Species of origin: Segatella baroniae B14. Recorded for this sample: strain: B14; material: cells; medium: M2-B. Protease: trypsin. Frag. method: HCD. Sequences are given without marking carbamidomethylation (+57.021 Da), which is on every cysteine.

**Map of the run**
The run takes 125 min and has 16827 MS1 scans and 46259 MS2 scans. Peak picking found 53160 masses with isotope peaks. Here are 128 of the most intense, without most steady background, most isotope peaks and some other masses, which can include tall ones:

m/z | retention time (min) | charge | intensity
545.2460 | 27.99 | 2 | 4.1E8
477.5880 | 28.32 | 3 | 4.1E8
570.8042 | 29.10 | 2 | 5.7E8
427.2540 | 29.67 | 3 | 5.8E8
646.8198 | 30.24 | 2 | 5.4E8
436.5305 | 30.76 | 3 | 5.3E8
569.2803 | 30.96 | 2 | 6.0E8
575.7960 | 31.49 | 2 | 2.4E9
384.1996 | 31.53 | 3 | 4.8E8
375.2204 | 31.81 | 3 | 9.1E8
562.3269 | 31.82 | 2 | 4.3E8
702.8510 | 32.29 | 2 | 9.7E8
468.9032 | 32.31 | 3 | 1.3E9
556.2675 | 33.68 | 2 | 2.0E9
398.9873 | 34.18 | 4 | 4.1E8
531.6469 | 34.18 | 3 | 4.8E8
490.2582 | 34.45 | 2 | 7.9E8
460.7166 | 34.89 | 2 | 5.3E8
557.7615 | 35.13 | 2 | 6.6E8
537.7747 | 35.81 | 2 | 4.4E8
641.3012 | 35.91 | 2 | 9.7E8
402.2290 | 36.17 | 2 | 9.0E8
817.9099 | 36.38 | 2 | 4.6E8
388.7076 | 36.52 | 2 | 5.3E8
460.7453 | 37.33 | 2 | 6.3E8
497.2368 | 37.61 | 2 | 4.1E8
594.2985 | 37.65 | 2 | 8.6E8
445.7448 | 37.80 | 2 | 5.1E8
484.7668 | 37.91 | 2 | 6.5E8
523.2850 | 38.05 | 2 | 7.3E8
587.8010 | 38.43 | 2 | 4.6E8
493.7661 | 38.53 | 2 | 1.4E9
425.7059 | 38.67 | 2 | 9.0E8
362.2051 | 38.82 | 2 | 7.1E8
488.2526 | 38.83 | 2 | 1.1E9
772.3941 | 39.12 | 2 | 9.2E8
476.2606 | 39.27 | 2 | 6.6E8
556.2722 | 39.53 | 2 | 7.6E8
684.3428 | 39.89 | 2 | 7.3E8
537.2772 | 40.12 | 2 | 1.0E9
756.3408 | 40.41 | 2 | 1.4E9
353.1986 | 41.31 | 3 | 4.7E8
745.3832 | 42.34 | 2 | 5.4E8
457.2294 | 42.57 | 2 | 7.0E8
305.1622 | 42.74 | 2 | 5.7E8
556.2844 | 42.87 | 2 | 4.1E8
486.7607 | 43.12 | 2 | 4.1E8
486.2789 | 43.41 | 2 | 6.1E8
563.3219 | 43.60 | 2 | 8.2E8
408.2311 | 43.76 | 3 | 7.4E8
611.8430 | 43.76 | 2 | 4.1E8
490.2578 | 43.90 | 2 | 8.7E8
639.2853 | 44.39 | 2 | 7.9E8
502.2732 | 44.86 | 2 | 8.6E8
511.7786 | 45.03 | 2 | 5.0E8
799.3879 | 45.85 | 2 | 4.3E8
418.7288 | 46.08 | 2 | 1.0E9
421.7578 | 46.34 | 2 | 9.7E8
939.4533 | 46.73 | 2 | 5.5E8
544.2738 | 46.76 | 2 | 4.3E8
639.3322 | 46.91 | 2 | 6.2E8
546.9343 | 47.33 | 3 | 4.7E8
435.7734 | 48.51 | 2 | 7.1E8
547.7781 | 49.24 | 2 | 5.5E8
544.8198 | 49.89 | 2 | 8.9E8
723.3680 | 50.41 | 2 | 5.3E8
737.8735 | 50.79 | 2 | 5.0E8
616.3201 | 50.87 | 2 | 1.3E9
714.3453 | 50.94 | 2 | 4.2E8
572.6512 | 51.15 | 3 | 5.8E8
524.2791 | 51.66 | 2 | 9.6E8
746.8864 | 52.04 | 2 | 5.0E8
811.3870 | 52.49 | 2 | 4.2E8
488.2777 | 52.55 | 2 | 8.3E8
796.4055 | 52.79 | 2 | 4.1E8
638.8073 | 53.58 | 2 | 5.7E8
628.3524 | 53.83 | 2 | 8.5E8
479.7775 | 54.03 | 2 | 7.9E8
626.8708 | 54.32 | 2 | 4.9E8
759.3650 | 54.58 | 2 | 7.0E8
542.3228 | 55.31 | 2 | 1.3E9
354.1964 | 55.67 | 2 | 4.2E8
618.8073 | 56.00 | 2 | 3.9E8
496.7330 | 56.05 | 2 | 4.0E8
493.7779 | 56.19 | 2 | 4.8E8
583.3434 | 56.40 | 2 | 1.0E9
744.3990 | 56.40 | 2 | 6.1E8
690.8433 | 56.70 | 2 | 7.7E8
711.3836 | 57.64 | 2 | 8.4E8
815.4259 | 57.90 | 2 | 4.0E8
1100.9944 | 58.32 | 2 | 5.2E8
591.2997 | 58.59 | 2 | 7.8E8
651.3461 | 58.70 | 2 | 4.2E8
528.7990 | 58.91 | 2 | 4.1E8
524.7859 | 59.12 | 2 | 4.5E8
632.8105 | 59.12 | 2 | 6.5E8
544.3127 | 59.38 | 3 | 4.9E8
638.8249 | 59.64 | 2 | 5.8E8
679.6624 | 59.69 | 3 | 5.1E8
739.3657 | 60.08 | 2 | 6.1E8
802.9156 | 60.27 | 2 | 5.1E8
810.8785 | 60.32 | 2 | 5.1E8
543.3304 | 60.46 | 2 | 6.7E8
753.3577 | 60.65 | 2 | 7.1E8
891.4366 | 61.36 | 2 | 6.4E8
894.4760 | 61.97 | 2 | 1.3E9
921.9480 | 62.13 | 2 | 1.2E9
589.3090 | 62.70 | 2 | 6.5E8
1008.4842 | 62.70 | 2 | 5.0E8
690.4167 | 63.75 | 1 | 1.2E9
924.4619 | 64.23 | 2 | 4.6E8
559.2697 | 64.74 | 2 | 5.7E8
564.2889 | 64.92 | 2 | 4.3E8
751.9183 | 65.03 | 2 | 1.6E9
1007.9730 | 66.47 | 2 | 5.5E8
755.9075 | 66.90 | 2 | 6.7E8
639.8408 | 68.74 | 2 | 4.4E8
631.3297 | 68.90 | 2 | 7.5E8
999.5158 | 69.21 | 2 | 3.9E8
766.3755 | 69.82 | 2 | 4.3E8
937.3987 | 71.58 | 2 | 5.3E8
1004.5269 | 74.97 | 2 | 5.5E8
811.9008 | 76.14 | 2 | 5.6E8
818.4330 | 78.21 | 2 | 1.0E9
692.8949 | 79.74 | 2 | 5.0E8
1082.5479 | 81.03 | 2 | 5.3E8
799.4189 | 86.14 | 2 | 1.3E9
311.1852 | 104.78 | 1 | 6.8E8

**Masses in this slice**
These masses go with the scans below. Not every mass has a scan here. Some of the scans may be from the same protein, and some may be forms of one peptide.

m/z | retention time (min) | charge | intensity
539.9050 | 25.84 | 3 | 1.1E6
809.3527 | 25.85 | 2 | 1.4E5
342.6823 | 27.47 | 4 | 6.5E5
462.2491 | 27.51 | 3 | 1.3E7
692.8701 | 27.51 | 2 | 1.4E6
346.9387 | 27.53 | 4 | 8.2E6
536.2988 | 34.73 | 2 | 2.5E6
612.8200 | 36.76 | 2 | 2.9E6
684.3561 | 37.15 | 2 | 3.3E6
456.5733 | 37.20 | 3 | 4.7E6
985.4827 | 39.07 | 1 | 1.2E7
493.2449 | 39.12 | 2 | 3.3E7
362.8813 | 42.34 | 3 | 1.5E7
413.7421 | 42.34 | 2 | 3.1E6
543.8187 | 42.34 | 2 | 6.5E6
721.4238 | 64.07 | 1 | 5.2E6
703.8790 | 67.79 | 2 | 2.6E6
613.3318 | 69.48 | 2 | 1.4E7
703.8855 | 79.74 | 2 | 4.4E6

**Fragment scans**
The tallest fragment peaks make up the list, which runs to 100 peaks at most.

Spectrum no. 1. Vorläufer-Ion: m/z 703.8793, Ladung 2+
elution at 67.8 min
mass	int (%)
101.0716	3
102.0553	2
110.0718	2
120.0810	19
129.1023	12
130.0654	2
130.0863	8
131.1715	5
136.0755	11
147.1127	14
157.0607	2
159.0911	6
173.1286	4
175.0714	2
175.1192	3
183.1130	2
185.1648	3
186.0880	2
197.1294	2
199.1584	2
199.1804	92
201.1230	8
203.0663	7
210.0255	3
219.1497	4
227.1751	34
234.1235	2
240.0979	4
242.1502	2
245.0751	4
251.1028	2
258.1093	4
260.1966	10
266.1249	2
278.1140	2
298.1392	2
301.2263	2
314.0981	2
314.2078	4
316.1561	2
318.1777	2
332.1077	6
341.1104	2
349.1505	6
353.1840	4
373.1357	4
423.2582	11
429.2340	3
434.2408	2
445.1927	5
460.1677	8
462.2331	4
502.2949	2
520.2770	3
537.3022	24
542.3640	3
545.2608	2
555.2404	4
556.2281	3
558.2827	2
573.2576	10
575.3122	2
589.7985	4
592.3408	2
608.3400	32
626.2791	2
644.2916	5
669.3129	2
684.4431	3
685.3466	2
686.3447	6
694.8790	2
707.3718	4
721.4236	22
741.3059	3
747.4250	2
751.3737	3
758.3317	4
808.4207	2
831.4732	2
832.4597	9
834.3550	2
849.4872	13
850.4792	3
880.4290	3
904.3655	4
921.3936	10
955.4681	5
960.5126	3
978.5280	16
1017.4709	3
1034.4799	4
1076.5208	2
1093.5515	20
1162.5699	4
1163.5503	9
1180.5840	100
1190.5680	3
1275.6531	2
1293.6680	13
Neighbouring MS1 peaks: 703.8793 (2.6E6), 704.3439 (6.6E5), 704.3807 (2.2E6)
Assignments: 101.0716 (Q immonium) | 102.0553 (E immonium) | 129.1023 (y1-H2O) | 130.0863 (y1-NH3) | 136.0755 (Y immonium) | 147.1127 (y1) | 173.1286 (int LS-CO) | 175.0714 (int SD-CO) | 183.1130 (int LS-H2O) | 186.0880 (int AN) | 199.1804 (a2) | 201.1230 (int LS) | 203.0663 (int SD) | 227.1751 (b2) | 240.0979 (int EQ-H2O) | 242.1502 (int QL) | 245.0751 (int DE) | 258.1093 (int EQ) | 260.1966 (y2) | 278.1140 (int NY) | 314.0981 (int SDE-H2O) | 314.2078 (b3) | 332.1077 (int SDE) | 349.1505 (int ANY) | 373.1357 (int DEQ) | 423.2582 (y3) | 429.2340 (b4) | 445.1927 (int LSDE) | 460.1677 (int SDEQ) | 462.2331 (int LANY) | 520.2770 (y4-NH3) | 537.3022 (y4) | 558.2827 (b5) | 608.3400 (y5) | 669.3129 (b6-NH3) | 694.8790 (precursor-H2O++) | 721.4236 (y6) | 832.4597 (y7-NH3) | 849.4872 (y7) | 960.5126 (y8-H2O) | 978.5280 (y8) | 1076.5208 (y9-NH3) | 1093.5515 (y9) | 1162.5699 (y10-H2O) | 1163.5503 (y10-NH3) | 1180.5840 (y10) | 1275.6531 (y11-H2O) | 1293.6680 (y11)
Top hit: ILSDEQLANYLK - 99%

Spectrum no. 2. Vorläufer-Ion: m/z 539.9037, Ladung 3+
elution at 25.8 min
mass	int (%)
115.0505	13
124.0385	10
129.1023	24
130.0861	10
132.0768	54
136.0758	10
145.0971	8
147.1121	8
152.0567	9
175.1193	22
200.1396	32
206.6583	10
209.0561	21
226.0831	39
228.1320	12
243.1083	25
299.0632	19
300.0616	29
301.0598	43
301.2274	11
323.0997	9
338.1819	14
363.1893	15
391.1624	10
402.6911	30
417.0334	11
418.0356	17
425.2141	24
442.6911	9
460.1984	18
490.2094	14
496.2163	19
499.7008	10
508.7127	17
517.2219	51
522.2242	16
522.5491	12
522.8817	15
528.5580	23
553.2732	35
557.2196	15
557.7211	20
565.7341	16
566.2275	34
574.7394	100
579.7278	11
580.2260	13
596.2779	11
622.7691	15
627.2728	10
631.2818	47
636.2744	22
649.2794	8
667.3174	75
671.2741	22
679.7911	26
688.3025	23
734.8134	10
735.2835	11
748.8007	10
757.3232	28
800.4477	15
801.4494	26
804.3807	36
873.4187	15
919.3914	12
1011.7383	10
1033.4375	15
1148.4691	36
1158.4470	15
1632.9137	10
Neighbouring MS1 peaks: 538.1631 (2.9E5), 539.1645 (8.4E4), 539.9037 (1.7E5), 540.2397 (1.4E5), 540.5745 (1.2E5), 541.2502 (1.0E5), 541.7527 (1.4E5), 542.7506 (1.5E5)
Assignments: 136.0758 (Y immonium) | 175.1193 (y1) | 200.1396 (int NI-CO) | 226.0831 (b2-NH3) | 228.1320 (int NI) | 243.1083 (b2) | 338.1819 (y2) | 402.6911 (y6++) | 425.2141 (y3) | 508.7127 (y8-NH3++) | 517.2219 (y8++) | 553.2732 (y4) | 565.7341 (y9-H2O++) | 566.2275 (y9-NH3++) | 574.7394 (y9++) | 622.7691 (y10-NH3++) | 631.2818 (y10++) | 667.3174 (y5) | 679.7911 (y11-NH3++) | 688.3025 (y11++) | 804.3807 (y6) | 1033.4375 (y8) | 1148.4691 (y9)
Top hit: NQNIDNDHNQSYR - 99%

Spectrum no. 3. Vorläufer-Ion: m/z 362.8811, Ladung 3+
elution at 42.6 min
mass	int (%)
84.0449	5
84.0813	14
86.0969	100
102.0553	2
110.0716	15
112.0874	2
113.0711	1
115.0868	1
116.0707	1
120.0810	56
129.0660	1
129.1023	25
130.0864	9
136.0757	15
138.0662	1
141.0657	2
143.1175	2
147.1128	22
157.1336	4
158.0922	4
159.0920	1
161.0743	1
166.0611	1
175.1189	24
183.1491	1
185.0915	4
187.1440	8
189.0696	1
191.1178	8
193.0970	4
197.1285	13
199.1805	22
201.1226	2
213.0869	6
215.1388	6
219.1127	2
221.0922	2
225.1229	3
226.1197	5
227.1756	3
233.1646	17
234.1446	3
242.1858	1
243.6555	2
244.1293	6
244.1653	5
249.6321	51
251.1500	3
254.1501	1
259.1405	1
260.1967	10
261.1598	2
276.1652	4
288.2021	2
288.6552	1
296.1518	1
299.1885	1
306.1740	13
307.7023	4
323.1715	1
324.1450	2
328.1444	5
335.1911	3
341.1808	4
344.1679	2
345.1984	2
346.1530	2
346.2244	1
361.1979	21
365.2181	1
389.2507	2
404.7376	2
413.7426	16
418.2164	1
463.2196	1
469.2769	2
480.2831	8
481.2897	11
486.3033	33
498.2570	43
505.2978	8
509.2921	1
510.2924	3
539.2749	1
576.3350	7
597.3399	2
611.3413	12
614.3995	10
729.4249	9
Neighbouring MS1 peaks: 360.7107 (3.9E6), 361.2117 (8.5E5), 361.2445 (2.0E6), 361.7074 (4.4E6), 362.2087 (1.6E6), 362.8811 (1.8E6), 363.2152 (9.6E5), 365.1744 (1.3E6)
Assignments: 84.0813 (K-NH3 immonium) | 86.0969 (L/I immonium) | 112.0874 (R-NH3 immonium) | 120.0810 (F immonium) | 158.0922 (y1-NH3) | 175.1189 (y1) | 233.1646 (a2) | 243.6555 (y4++) | 259.1405 (y2-NH3) | 261.1598 (b2) | 276.1652 (y2) | 299.1885 (y5-NH3++) | 307.7023 (y5++) | 341.1808 (b6-NH3++) | 365.2181 (y6++) | 389.2507 (y3) | 404.7376 (y7-H2O++) | 413.7426 (y7++) | 469.2769 (y4-NH3) | 486.3033 (y4) | 614.3995 (y5) | 729.4249 (y6)
Top hit: IFPDKPITR - 99%

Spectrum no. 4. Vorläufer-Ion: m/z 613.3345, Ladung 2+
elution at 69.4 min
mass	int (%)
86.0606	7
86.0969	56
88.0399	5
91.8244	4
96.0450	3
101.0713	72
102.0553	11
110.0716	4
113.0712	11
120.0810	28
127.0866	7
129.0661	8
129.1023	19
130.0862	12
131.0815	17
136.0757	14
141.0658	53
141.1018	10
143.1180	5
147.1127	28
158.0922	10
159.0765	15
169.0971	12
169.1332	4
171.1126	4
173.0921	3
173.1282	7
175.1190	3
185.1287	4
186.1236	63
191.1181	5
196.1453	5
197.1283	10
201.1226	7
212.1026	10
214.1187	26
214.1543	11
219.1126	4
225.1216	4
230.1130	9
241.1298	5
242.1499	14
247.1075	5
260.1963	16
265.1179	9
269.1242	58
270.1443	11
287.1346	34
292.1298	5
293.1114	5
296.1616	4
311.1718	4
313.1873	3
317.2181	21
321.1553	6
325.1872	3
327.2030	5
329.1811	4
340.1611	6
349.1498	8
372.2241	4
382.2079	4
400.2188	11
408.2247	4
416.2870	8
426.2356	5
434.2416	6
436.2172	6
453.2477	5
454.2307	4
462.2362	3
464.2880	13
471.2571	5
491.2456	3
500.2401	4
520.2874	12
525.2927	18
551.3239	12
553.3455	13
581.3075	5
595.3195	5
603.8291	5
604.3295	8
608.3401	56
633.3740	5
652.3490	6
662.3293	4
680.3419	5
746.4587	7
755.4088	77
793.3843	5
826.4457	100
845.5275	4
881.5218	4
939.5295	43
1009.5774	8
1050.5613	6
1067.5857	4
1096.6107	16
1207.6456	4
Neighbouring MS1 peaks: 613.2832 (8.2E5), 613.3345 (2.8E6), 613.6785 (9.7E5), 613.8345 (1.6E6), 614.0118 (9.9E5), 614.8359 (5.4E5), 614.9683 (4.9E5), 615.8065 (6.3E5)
Assignments: 86.0969 (L/I immonium) | 101.0713 (Q immonium) | 120.0810 (F immonium) | 129.1023 (y1-H2O) | 130.0862 (y1-NH3) | 131.0815 (a2) | 141.0658 (b2-H2O) | 143.1180 (int GI-CO) | 147.1127 (y1) | 159.0765 (b2) | 171.1126 (int GI) | 185.1287 (int LA) | 191.1181 (int AF-CO) | 212.1026 (int TQ-H2O) | 214.1543 (int QL-CO) | 219.1126 (int AF) | 230.1130 (int TQ) | 242.1499 (int QL) | 260.1963 (y2) | 269.1242 (b3-H2O) | 287.1346 (b3) | 292.1298 (int FGS) | 296.1616 (y6-NH3++) | 313.1873 (int QLA) | 317.2181 (y3) | 349.1498 (int GSFG) | 372.2241 (a4) | 382.2079 (b4-H2O) | 400.2188 (b4) | 453.2477 (b5-H2O) | 454.2307 (b5-NH3) | 464.2880 (y4) | 471.2571 (b5) | 525.2927 (y10-H2O++) | 551.3239 (y5) | 604.3295 (precursor-H2O++) | 608.3401 (y6) | 755.4088 (y7) | 826.4457 (y8) | 939.5295 (y9) | 1050.5613 (y10-NH3) | 1067.5857 (y10)
Top hit: GTQLAFGSFGIK - 99%

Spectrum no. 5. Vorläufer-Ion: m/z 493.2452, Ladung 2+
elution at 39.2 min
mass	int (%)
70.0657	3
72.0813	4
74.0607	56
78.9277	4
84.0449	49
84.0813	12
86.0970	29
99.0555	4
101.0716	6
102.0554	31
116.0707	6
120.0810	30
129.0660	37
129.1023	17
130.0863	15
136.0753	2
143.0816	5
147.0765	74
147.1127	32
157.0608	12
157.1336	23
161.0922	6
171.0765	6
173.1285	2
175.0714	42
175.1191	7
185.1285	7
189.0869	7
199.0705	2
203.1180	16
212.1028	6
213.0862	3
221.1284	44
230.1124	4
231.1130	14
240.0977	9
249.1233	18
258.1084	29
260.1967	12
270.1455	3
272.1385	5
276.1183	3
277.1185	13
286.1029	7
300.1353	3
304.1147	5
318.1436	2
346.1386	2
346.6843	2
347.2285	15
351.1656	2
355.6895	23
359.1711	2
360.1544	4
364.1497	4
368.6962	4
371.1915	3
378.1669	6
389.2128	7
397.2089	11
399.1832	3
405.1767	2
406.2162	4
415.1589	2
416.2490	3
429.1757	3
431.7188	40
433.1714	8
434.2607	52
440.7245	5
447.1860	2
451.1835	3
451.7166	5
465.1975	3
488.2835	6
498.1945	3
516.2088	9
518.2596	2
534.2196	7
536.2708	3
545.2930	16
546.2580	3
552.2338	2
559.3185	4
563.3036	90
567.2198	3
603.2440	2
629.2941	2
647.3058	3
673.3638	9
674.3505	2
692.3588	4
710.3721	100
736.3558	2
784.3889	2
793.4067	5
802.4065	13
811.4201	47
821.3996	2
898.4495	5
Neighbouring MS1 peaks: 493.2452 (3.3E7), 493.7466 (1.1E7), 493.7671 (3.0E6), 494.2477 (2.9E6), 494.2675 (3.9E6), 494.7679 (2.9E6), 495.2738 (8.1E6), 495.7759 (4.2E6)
Assignments: 74.0607 (T immonium) | 84.0449 (E-H2O immonium) | 84.0813 (K-NH3 immonium) | 86.0970 (L/I immonium) | 102.0554 (E immonium) | 120.0810 (F immonium) | 129.1023 (y1-H2O) | 130.0863 (y1-NH3) | 147.0765 (a2) | 147.1127 (y1) | 157.0608 (b2-H2O) | 161.0922 (int ST-CO) | 171.0765 (int ST-H2O) | 175.0714 (b2) | 189.0869 (int ST) | 221.1284 (int TF-CO) | 231.1130 (int TF-H2O) | 249.1233 (int TF) | 258.1084 (b3-H2O) | 260.1967 (y2) | 276.1183 (b3) | 277.1185 (int FE) | 286.1029 (int ESS-H2O) | 304.1147 (int ESS) | 346.1386 (int FES-H2O) | 346.6843 (y6-H2O++) | 347.2285 (y3) | 355.6895 (y6++) | 360.1544 (int TFE-H2O) | 364.1497 (int FES) | 378.1669 (int TFE) | 397.2089 (y7-H2O++) | 405.1767 (b4-H2O) | 406.2162 (y7++) | 416.2490 (y4-H2O) | 434.2607 (y4) | 440.7245 (y8-H2O++) | 451.1835 (int FESS) | 465.1975 (int STFE) | 534.2196 (b5-H2O) | 545.2930 (y5-H2O) | 552.2338 (b5) | 563.3036 (y5) | 692.3588 (y6-H2O) | 710.3721 (y6) | 793.4067 (y7-H2O) | 811.4201 (y7) | 898.4495 (y8)
Top hit: SSTFESSIK - 99%
Likely interfering peptide: AIENAVVDR, 2+, precursor 493.77. Ions: 175.1191 (y1) | 185.1285 (b2) | 389.2128 (y3) | 488.2835 (y4) | 559.3185 (y5) | 673.3638 (y6) | 802.4065 (y7)

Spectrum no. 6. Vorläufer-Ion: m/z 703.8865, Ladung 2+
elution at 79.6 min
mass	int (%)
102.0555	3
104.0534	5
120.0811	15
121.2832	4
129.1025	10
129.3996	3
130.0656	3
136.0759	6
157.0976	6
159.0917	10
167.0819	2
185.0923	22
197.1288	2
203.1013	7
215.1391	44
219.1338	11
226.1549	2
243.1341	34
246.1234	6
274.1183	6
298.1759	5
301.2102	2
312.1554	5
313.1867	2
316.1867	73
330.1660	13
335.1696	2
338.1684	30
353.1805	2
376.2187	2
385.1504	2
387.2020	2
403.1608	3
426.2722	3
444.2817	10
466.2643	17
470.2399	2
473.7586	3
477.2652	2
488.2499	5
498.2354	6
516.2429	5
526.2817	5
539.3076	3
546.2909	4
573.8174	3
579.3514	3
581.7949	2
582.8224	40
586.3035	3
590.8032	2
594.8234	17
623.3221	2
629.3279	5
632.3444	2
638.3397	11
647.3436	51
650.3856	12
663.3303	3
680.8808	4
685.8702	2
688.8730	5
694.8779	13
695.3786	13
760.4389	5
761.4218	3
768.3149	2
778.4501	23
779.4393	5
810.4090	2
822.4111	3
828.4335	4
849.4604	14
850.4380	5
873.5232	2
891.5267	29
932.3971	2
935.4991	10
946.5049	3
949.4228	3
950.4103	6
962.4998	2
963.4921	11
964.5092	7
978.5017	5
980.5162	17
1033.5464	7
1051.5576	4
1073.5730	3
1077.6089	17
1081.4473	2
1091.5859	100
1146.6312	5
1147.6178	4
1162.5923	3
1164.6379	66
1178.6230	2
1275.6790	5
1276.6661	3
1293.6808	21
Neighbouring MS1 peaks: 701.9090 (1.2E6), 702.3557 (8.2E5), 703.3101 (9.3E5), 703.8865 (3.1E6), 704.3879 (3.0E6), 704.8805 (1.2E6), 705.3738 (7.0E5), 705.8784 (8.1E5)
Assignments: -
Top hit: unidentified

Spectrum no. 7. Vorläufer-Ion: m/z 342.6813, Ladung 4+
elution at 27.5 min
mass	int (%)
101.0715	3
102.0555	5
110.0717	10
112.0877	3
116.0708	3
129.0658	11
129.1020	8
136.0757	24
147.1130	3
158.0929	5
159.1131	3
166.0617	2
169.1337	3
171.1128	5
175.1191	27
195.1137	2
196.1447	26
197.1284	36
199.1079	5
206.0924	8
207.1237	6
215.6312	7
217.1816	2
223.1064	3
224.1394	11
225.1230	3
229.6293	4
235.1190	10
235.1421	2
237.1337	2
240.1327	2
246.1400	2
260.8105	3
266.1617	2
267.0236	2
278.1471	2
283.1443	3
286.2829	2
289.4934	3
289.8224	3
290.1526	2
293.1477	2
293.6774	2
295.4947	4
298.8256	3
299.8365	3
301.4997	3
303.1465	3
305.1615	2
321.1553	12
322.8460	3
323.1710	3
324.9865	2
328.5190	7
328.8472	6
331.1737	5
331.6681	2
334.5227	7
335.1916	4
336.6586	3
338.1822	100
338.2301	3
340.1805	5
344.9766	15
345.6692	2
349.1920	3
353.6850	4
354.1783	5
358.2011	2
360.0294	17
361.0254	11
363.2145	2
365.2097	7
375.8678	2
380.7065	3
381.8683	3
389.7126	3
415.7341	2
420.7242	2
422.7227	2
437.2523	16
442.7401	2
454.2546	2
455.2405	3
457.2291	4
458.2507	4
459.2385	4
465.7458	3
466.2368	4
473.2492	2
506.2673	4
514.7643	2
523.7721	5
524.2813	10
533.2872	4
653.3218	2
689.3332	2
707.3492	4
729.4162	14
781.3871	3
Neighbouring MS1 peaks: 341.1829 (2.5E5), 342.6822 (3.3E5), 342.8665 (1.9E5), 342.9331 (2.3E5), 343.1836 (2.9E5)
Assignments: 101.0715 (Q immonium) | 102.0555 (E immonium) | 110.0717 (H immonium) | 112.0877 (R-NH3 immonium) | 136.0757 (Y immonium) | 158.0929 (y1-NH3) | 175.1191 (y1) | 197.1284 (a2) | 207.1237 (int PH-CO) | 225.1230 (b2) | 235.1190 (int PH) | 266.1617 (int HK) | 321.1553 (y2-NH3) | 338.1822 (y2) | 349.1920 (b6-H2O++) | 358.2011 (b6++) | 363.2145 (int PHK) | 381.8683 (y9+++) | 422.7227 (b7++) | 437.2523 (y3) | 455.2405 (y7++) | 457.2291 (b8-H2O++) | 459.2385 (b4) | 466.2368 (b8++) | 506.2673 (y4-H2O) | 514.7643 (y8-H2O++) | 523.7721 (y8++) | 524.2813 (y4) | 653.3218 (y5) | 707.3492 (int PHKQES) | 781.3871 (y6)
Top hit: (pyro)-QIPHKQESVYR - 99%

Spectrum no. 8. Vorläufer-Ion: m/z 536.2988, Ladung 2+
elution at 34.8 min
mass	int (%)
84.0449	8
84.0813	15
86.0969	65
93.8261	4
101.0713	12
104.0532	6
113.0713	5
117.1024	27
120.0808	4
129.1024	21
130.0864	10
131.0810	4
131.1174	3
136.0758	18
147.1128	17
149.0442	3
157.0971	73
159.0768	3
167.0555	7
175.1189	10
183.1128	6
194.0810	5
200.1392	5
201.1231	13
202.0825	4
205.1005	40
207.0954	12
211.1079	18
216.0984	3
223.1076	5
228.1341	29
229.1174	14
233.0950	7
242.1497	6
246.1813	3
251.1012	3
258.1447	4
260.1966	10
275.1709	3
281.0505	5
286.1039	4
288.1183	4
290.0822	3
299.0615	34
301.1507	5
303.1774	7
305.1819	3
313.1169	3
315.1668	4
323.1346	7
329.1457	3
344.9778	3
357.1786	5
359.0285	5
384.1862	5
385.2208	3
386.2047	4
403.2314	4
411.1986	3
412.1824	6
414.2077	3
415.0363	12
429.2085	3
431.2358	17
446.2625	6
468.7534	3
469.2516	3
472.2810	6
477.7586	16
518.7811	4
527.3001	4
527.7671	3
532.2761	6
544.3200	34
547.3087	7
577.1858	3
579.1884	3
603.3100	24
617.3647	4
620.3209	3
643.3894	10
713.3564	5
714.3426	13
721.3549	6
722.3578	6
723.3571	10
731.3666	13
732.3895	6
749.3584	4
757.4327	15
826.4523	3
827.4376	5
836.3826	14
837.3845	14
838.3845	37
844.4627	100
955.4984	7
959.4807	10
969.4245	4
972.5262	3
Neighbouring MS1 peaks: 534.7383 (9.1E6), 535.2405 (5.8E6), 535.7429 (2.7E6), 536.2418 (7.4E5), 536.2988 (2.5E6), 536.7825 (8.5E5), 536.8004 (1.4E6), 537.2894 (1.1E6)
Assignments: 84.0449 (Q-NH3 immonium) | 86.0969 (L/I immonium) | 101.0713 (Q immonium) | 175.1189 (y1) | 200.1392 (a2) | 211.1079 (b2-NH3) | 228.1341 (b2) | 301.1507 (int SNV) | 303.1774 (y2) | 315.1668 (b3) | 411.1986 (b4-H2O) | 412.1824 (b4-NH3) | 414.2077 (y3-NH3) | 429.2085 (b4) | 431.2358 (y3) | 477.7586 (y8-H2O++) | 544.3200 (y4) | 643.3894 (y5) | 757.4327 (y6) | 826.4523 (y7-H2O) | 827.4376 (y7-NH3) | 844.4627 (y7) | 955.4984 (y8-NH3) | 972.5262 (y8)
Top hit: VQSNVLQQR - 99%
Likely interfering peptide: IDIQAEQQK, 2+, precursor 536.78. Ions: 147.1128 (y1) | 229.1174 (b2) | 275.1709 (y2) | 403.2314 (y3) | 532.2761 (y4) | 603.3100 (y5) | 731.3666 (y6) | 959.4807 (y8)

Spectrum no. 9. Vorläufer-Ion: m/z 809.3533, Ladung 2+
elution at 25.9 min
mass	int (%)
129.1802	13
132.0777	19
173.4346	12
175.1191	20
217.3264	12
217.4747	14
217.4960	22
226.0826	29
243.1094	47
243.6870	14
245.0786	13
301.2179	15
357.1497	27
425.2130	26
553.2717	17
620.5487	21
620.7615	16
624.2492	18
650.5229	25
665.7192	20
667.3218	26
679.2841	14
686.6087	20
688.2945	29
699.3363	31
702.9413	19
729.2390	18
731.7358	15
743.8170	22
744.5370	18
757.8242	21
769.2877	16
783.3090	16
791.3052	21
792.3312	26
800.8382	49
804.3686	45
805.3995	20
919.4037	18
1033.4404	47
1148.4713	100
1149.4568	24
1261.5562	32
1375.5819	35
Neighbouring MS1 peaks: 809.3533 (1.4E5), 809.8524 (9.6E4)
The same neutral mass as scan 2, in a different charge state and at about the same time. The peaks in common include that scan's y1, y3, y4, y5, y6, y8, y9 and y11++.
Assignments: 175.1191 (y1) | 226.0826 (b2-NH3) | 243.1094 (b2) | 357.1497 (b3) | 425.2130 (y3) | 553.2717 (y4) | 667.3218 (y5) | 679.2841 (y11-H2O++) | 688.2945 (y11++) | 743.8170 (y12-NH3++) | 800.8382 (precursor-NH3++) | 804.3686 (y6) | 919.4037 (y7) | 1033.4404 (y8) | 1148.4713 (y9) | 1261.5562 (y10) | 1375.5819 (y11)
Top hit: NQNIDNDHNQSYR - 99%

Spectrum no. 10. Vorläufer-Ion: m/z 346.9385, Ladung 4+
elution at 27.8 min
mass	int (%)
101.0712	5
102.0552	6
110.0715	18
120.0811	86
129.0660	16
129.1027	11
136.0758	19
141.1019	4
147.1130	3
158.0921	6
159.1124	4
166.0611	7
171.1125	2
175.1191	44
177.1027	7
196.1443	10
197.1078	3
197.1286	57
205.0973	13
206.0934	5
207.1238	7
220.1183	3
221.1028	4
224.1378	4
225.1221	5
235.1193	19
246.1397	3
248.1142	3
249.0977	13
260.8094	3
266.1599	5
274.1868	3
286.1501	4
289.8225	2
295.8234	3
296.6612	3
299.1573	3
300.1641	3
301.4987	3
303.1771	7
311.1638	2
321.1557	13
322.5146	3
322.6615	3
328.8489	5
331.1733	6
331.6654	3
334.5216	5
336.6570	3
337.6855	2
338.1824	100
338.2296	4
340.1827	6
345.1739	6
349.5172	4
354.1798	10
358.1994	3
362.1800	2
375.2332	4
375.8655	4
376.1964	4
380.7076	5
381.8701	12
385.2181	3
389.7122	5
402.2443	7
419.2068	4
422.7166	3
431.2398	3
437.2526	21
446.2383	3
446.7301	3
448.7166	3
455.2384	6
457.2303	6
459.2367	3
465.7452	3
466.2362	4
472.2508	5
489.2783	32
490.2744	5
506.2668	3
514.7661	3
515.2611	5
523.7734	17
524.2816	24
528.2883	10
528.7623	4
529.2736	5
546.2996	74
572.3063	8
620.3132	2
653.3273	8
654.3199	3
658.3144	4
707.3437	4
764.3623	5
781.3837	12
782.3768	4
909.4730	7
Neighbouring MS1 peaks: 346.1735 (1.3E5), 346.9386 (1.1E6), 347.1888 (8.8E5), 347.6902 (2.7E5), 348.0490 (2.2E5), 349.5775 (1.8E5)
Compared with scan 7, the neutral mass is about 17.03 Da heavier. Recurring here: that scan's y2, y3, y4, y5, y6, y7++, y8++ and y9+++. Moved by the same mass, divided by the ion's charge: scan 7's b7++ to 431.2398.
Assignments: 101.0712 (a1) | 102.0552 (E immonium) | 110.0715 (H immonium) | 136.0758 (Y immonium) | 158.0921 (y1-NH3) | 175.1191 (y1) | 224.1378 (b2-H2O) | 225.1221 (b2-NH3) | 321.1557 (y2-NH3) | 338.1824 (y2) | 349.5172 (y8+++) | 358.1994 (b6-NH3++) | 381.8701 (y9+++) | 422.7166 (b7-NH3++) | 431.2398 (b7++) | 437.2526 (y3) | 446.2383 (y7-H2O++) | 446.7301 (y7-NH3++) | 455.2384 (y7++) | 459.2367 (b4-NH3) | 465.7452 (b8-H2O++) | 466.2362 (b8-NH3++) | 506.2668 (y4-H2O) | 514.7661 (y8-H2O++) | 515.2611 (y8-NH3++) | 523.7734 (y8++) | 524.2816 (y4) | 572.3063 (y9++) | 620.3132 (int PHKQE) | 653.3273 (y5) | 707.3437 (int PHKQES) | 764.3623 (y6-NH3) | 781.3837 (y6) | 909.4730 (y7)
Top hit: QIPHKQESVYR - 99%

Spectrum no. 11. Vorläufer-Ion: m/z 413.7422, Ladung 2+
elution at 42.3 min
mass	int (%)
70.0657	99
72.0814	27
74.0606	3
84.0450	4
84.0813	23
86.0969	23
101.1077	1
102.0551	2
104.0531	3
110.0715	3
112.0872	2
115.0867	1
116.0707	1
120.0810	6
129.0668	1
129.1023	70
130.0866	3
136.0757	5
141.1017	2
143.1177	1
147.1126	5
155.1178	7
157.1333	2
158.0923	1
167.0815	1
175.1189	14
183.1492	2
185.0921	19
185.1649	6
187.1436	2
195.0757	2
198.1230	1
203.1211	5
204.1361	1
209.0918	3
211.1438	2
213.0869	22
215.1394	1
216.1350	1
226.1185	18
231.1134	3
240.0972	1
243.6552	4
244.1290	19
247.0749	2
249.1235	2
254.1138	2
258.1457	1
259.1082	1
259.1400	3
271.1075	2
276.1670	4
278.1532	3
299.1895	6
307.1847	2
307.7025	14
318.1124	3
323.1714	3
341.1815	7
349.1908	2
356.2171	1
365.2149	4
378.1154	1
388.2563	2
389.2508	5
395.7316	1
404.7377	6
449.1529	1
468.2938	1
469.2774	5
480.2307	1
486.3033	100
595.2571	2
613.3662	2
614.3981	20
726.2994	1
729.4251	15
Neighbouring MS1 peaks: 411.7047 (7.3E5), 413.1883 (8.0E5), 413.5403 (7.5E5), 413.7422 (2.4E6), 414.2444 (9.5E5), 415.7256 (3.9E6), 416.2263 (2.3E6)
Relative to scan 3, the neutral mass is about 260.15 Da lighter. The two peak together, so the shorter may have broken off the longer in the ion source. Recurring here: scan 3's y2, y3, y4, y4++, y5, y5++, y6 and y6++.
Assignments: 70.0657 (P immonium) | 74.0606 (T immonium) | 84.0813 (K-NH3 immonium) | 86.0969 (L/I immonium) | 101.1077 (K immonium) | 112.0872 (R-NH3 immonium) | 158.0923 (y1-NH3) | 175.1189 (y1) | 183.1492 (int PI-CO) | 185.0921 (a2) | 187.1436 (int IT-CO) | 195.0757 (b2-H2O) | 211.1438 (int PI) | 213.0869 (b2) | 215.1394 (int IT) | 216.1350 (int DK-CO) | 243.6552 (y4++) | 244.1290 (int DK) | 259.1400 (y2-NH3) | 276.1670 (y2) | 299.1895 (y5-NH3++) | 307.7025 (y5++) | 323.1714 (b3-H2O) | 341.1815 (b3) | 365.2149 (y6++) | 389.2508 (y3) | 404.7377 (precursor-H2O++) | 468.2938 (y4-H2O) | 469.2774 (y4-NH3) | 486.3033 (y4) | 614.3981 (y5) | 729.4251 (y6)
Top hit: PDKPITR - 99%

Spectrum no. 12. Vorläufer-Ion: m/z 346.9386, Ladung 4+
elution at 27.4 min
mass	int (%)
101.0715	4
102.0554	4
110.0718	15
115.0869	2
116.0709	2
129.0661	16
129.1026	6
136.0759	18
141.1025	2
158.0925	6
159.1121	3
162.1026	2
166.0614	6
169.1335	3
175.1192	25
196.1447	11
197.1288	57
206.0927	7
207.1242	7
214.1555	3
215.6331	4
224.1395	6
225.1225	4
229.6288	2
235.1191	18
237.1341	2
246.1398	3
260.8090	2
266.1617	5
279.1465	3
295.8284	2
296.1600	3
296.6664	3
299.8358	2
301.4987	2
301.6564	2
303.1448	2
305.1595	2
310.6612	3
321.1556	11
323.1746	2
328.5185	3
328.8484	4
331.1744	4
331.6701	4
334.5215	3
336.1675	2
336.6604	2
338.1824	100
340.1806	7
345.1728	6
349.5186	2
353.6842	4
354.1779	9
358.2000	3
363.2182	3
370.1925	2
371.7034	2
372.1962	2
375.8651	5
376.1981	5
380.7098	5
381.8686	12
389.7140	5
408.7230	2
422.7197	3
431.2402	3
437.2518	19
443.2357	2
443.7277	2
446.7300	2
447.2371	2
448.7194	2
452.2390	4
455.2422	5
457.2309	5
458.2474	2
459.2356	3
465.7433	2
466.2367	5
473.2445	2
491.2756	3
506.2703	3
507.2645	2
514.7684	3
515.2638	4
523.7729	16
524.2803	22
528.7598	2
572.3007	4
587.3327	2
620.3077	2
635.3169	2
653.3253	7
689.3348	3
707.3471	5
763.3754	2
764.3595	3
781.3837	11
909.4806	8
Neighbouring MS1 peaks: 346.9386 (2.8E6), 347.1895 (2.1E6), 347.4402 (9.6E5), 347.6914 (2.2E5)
The same precursor as scan 10 and at about the same time. Recurring here: scan 10's y5, y6, y7, y7++, y8++, y8+++, y9++ and y9+++.
Assignments: 101.0715 (a1) | 102.0554 (E immonium) | 110.0718 (H immonium) | 136.0759 (Y immonium) | 158.0925 (y1-NH3) | 175.1192 (y1) | 207.1242 (int PH-CO) | 214.1555 (a2) | 224.1395 (b2-H2O) | 225.1225 (b2-NH3) | 229.6288 (b4-H2O++) | 235.1191 (int PH) | 266.1617 (int HK) | 321.1556 (y2-NH3) | 338.1824 (y2) | 349.5186 (y8+++) | 358.2000 (b6-NH3++) | 381.8686 (y9+++) | 422.7197 (b7-NH3++) | 437.2518 (y3) | 446.7300 (y7-NH3++) | 455.2422 (y7++) | 458.2474 (b4-H2O) | 459.2356 (b4-NH3) | 465.7433 (b8-H2O++) | 466.2367 (b8-NH3++) | 491.2756 (int PHKQ) | 506.2703 (y4-H2O) | 514.7684 (y8-H2O++) | 515.2638 (y8-NH3++) | 523.7729 (y8++) | 524.2803 (y4) | 572.3007 (y9++) | 587.3327 (b5-NH3) | 635.3169 (y5-H2O) | 653.3253 (y5) | 707.3471 (int PHKQES) | 763.3754 (y6-H2O) | 764.3595 (y6-NH3) | 781.3837 (y6) | 909.4806 (y7)
Top hit: QIPHKQESVYR - 99%

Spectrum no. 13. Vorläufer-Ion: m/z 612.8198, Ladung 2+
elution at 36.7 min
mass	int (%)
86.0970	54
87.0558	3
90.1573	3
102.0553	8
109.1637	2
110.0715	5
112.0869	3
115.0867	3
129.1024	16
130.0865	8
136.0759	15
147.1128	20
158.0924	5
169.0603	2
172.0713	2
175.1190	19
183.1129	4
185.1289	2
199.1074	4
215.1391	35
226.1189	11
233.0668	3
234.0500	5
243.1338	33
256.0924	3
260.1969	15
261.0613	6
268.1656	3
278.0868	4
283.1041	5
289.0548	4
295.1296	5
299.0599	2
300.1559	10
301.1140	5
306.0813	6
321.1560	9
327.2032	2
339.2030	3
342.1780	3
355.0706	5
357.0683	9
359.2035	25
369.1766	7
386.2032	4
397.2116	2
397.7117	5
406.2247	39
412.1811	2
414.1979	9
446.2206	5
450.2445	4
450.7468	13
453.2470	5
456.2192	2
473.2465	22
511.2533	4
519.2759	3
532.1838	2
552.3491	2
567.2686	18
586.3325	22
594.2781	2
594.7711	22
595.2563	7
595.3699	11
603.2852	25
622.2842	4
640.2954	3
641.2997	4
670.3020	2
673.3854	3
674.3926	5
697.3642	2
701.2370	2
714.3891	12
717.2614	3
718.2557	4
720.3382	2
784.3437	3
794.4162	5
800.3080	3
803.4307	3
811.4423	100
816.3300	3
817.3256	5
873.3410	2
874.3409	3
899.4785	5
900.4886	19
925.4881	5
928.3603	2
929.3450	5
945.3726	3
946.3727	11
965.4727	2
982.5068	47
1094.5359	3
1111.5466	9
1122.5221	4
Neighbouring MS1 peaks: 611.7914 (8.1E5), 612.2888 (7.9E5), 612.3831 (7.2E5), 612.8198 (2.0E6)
Assignments: 86.0970 (L/I immonium) | 87.0558 (N immonium) | 102.0553 (E immonium) | 112.0869 (R-NH3 immonium) | 158.0924 (y1-NH3) | 172.0713 (int GN) | 175.1190 (y1) | 215.1391 (a2) | 226.1189 (int PQ) | 243.1338 (b2) | 283.1041 (int EGN-H2O) | 300.1559 (b3) | 301.1140 (int EGN) | 339.2030 (int PQL) | 342.1780 (y3-NH3) | 359.2035 (y3) | 386.2032 (a4) | 397.7117 (y7-NH3++) | 406.2247 (y7++) | 414.1979 (b4) | 453.2470 (int NPQL) | 456.2192 (y4-NH3) | 473.2465 (y4) | 511.2533 (b5) | 586.3325 (y5) | 622.2842 (b6-NH3) | 697.3642 (y6-NH3) | 714.3891 (y6) | 794.4162 (y7-NH3) | 811.4423 (y7) | 925.4881 (y8) | 965.4727 (y9-NH3) | 982.5068 (y9) | 1111.5466 (y10)
Top hit: IEGNPQLNPSR - 99%

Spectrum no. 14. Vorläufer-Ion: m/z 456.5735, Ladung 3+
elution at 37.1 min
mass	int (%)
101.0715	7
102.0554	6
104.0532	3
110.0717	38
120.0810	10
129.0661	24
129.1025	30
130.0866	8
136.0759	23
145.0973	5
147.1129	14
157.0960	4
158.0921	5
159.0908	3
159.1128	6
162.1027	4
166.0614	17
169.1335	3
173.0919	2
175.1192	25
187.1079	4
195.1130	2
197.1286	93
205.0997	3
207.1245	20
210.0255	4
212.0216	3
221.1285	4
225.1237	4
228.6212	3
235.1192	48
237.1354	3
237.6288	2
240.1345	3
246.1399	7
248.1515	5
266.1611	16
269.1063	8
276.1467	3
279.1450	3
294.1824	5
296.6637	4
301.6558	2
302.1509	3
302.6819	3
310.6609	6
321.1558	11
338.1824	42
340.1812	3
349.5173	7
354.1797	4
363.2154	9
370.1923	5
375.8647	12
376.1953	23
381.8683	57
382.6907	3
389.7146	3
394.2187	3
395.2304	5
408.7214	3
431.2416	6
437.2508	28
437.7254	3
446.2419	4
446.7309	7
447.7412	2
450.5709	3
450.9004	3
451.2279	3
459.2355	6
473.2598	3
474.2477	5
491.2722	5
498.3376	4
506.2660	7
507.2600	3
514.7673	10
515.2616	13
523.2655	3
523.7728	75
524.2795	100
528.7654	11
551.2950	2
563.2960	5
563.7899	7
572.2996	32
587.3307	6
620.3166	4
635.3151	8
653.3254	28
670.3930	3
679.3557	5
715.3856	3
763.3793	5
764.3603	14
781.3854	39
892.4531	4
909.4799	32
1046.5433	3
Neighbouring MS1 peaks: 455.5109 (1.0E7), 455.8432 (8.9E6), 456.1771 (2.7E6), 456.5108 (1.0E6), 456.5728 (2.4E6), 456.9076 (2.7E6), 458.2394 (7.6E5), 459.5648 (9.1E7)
Same neutral mass as scan 7, at another charge, but 10 min later. Shared peaks include that scan's y1, y2, y3, y4, y5, y6, y8++ and y9+++.
Assignments: 101.0715 (Q immonium) | 102.0554 (E immonium) | 110.0717 (H immonium) | 136.0759 (Y immonium) | 158.0921 (y1-NH3) | 159.1128 (int SV-CO) | 175.1192 (y1) | 187.1079 (int SV) | 197.1286 (a2) | 207.1245 (int PH-CO) | 225.1237 (b2) | 235.1192 (int PH) | 266.1611 (int HK) | 294.1824 (a3) | 321.1558 (y2-NH3) | 338.1824 (y2) | 349.5173 (y8+++) | 363.2154 (int PHK) | 381.8683 (y9+++) | 394.2187 (int HKQ) | 431.2416 (a4) | 437.2508 (y3) | 446.2419 (y7-H2O++) | 446.7309 (y7-NH3++) | 450.5709 (precursor-H2O+++) | 450.9004 (precursor-NH3+++) | 459.2355 (b4) | 491.2722 (int PHKQ) | 507.2600 (y4-NH3) | 514.7673 (y8-H2O++) | 515.2616 (y8-NH3++) | 523.2655 (int HKQE) | 523.7728 (y8++) | 524.2795 (y4) | 563.2960 (y9-H2O++) | 563.7899 (y9-NH3++) | 572.2996 (y9++) | 587.3307 (b5) | 620.3166 (int PHKQE) | 635.3151 (y5-H2O) | 653.3254 (y5) | 715.3856 (b6) | 763.3793 (y6-H2O) | 764.3603 (y6-NH3) | 781.3854 (y6) | 892.4531 (y7-NH3) | 909.4799 (y7) | 1046.5433 (y8)
Top hit: (pyro)-QIPHKQESVYR - 99%

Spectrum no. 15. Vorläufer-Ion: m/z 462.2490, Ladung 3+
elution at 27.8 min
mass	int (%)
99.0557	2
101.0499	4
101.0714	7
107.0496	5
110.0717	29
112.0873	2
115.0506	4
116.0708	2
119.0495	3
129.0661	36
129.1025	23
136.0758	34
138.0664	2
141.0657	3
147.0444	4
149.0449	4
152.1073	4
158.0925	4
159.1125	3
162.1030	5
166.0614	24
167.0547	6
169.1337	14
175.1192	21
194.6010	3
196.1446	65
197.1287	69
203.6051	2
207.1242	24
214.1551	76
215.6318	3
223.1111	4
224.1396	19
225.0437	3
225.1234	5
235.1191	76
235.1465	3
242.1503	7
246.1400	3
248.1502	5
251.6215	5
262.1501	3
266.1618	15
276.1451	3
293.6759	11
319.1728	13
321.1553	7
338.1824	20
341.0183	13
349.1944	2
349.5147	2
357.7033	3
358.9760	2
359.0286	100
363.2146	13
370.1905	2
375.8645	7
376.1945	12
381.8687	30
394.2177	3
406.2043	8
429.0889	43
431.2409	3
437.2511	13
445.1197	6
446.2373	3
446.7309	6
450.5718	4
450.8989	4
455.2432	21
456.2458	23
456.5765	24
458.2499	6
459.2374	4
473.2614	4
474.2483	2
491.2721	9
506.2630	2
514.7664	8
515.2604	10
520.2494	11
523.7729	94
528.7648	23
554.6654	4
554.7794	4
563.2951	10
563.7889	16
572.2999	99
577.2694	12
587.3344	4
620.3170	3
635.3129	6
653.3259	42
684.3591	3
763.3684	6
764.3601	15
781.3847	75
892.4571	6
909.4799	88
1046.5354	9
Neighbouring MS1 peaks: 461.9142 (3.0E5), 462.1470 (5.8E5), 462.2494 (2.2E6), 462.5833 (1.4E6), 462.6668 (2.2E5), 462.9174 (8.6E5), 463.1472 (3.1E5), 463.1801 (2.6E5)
Same neutral mass as scan 12, in a different charge state and at about the same time. Recurring here: that scan's y5, y6, y7, y7++, y8++, y8+++, y9++ and y9+++.
Assignments: 101.0714 (a1) | 110.0717 (H immonium) | 112.0873 (R-NH3 immonium) | 136.0758 (Y immonium) | 158.0925 (y1-NH3) | 175.1192 (y1) | 207.1242 (int PH-CO) | 214.1551 (a2) | 224.1396 (b2-H2O) | 225.1234 (b2-NH3) | 235.1191 (int PH) | 242.1503 (b2) | 266.1618 (int HK) | 293.6759 (b5-H2O++) | 321.1553 (y2-NH3) | 338.1824 (y2) | 349.5147 (y8+++) | 357.7033 (b6-H2O++) | 363.2146 (int PHK) | 381.8687 (y9+++) | 394.2177 (int HKQ) | 437.2511 (y3) | 446.2373 (y7-H2O++) | 446.7309 (y7-NH3++) | 455.2432 (y7++) | 456.2458 (precursor-H2O+++) | 456.5765 (precursor-NH3+++) | 458.2499 (b4-H2O) | 459.2374 (b4-NH3) | 491.2721 (int PHKQ) | 514.7664 (y8-H2O++) | 515.2604 (y8-NH3++) | 523.7729 (y8++) | 563.2951 (y9-H2O++) | 563.7889 (y9-NH3++) | 572.2999 (y9++) | 587.3344 (b5-NH3) | 620.3170 (int PHKQE) | 635.3129 (y5-H2O) | 653.3259 (y5) | 763.3684 (y6-H2O) | 764.3601 (y6-NH3) | 781.3847 (y6) | 892.4571 (y7-NH3) | 909.4799 (y7) | 1046.5354 (y8)
Top hit: QIPHKQESVYR - 99%

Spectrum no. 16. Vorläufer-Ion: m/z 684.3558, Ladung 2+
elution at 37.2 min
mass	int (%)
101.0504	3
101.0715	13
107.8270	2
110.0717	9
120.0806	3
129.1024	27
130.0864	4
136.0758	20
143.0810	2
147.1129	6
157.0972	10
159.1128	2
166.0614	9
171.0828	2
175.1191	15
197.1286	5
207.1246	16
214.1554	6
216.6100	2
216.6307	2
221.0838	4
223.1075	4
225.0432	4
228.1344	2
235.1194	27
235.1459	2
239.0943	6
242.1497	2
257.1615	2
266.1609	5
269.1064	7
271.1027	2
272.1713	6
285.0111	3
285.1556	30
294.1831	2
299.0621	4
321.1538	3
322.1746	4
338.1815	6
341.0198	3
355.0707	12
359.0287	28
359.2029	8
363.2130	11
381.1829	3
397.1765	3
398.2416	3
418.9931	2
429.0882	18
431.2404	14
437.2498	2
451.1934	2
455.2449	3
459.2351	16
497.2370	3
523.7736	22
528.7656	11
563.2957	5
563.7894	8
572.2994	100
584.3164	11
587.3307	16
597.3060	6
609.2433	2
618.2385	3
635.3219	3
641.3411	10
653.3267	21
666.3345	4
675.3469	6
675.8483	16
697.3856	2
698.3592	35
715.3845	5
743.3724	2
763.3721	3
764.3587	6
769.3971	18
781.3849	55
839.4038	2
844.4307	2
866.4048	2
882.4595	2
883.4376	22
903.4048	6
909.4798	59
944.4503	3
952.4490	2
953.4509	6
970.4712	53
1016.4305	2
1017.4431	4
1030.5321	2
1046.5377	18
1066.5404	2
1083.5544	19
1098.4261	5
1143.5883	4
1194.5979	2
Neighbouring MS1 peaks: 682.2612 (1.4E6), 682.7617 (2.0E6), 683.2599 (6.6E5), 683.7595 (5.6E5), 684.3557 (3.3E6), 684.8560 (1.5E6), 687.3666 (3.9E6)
The same neutral mass as scan 7, in a different charge state, but 10 min later. Recurring here: scan 7's b4, y1, y2, y3, y5, y6, y7++ and y8++.
Assignments: 101.0715 (Q immonium) | 110.0717 (H immonium) | 136.0758 (Y immonium) | 175.1191 (y1) | 197.1286 (a2) | 207.1246 (int PH-CO) | 235.1194 (int PH) | 257.1615 (int KQ) | 266.1609 (int HK) | 294.1831 (a3) | 321.1538 (y2-NH3) | 322.1746 (b3) | 338.1815 (y2) | 363.2130 (int PHK) | 431.2404 (a4) | 437.2498 (y3) | 455.2449 (y7++) | 459.2351 (b4) | 523.7736 (y8++) | 563.2957 (y9-H2O++) | 563.7894 (y9-NH3++) | 572.2994 (y9++) | 587.3307 (b5) | 597.3060 (b10++) | 653.3267 (y5) | 675.3469 (precursor-H2O++) | 675.8483 (precursor-NH3++) | 698.3592 (b6-NH3) | 715.3845 (b6) | 763.3721 (y6-H2O) | 764.3587 (y6-NH3) | 781.3849 (y6) | 844.4307 (b7) | 909.4798 (y7) | 1030.5321 (b9) | 1046.5377 (y8) | 1143.5883 (y9)
Top hit: (pyro)-QIPHKQESVYR - 99%

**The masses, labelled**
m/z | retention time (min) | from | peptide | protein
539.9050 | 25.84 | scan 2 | NQNIDNDHNQSYR | TonB-dependent receptor domain protein (D8DZ53)
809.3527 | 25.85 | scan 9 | NQNIDNDHNQSYR | TonB-dependent receptor domain protein (D8DZ53)
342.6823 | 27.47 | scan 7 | (pyro)-QIPHKQESVYR | Uncharacterized protein (D8DXE7)
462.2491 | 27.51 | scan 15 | QIPHKQESVYR | Uncharacterized protein (D8DXE7)
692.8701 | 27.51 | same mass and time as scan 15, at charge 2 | QIPHKQESVYR | Uncharacterized protein (D8DXE7)
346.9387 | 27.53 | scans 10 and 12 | QIPHKQESVYR | Uncharacterized protein (D8DXE7)
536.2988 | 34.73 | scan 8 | VQSNVLQQR | TonB-dependent receptor domain protein (D8DZ53)
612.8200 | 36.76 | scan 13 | IEGNPQLNPSR | TonB-dependent receptor domain protein (D8DZ53)
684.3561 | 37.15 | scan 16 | (pyro)-QIPHKQESVYR | Uncharacterized protein (D8DXE7)
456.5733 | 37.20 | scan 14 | (pyro)-QIPHKQESVYR | Uncharacterized protein (D8DXE7)
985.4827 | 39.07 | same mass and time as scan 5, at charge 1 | SSTFESSIK | Uncharacterized protein (D8DXE7)
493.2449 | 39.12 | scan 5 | SSTFESSIK | Uncharacterized protein (D8DXE7)
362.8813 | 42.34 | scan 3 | IFPDKPITR | rplP
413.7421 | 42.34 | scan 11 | PDKPITR | rplP
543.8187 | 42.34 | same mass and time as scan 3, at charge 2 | IFPDKPITR | rplP
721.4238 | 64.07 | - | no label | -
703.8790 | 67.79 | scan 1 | ILSDEQLANYLK | TonB-dependent receptor domain protein (D8DZ53)
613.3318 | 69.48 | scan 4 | GTQLAFGSFGIK | rplP
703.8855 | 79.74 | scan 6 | no label | -

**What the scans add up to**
- Scans 1, 2, 8, 9 and 13: 4 peptides of TonB-dependent receptor domain protein (PBR_2766, D8DZ53, Segatella baroniae). These scans cover residues 188-199, 402-414, 553-563 and 729-737 of its 775 residues.
- Scans 3, 4 and 11: 3 peptides of Large ribosomal subunit protein uL16 (rplP, D8E054, Segatella baroniae). These scans cover residues 25-36 and 69-77 of its 142 residues.
- Scans 5, 7, 10, 12, 14, 15 and 16: 2 peptides of Uncharacterized protein (PBR_0995, D8DXE7, Segatella baroniae). These scans cover residues 2-21 of its 139 residues.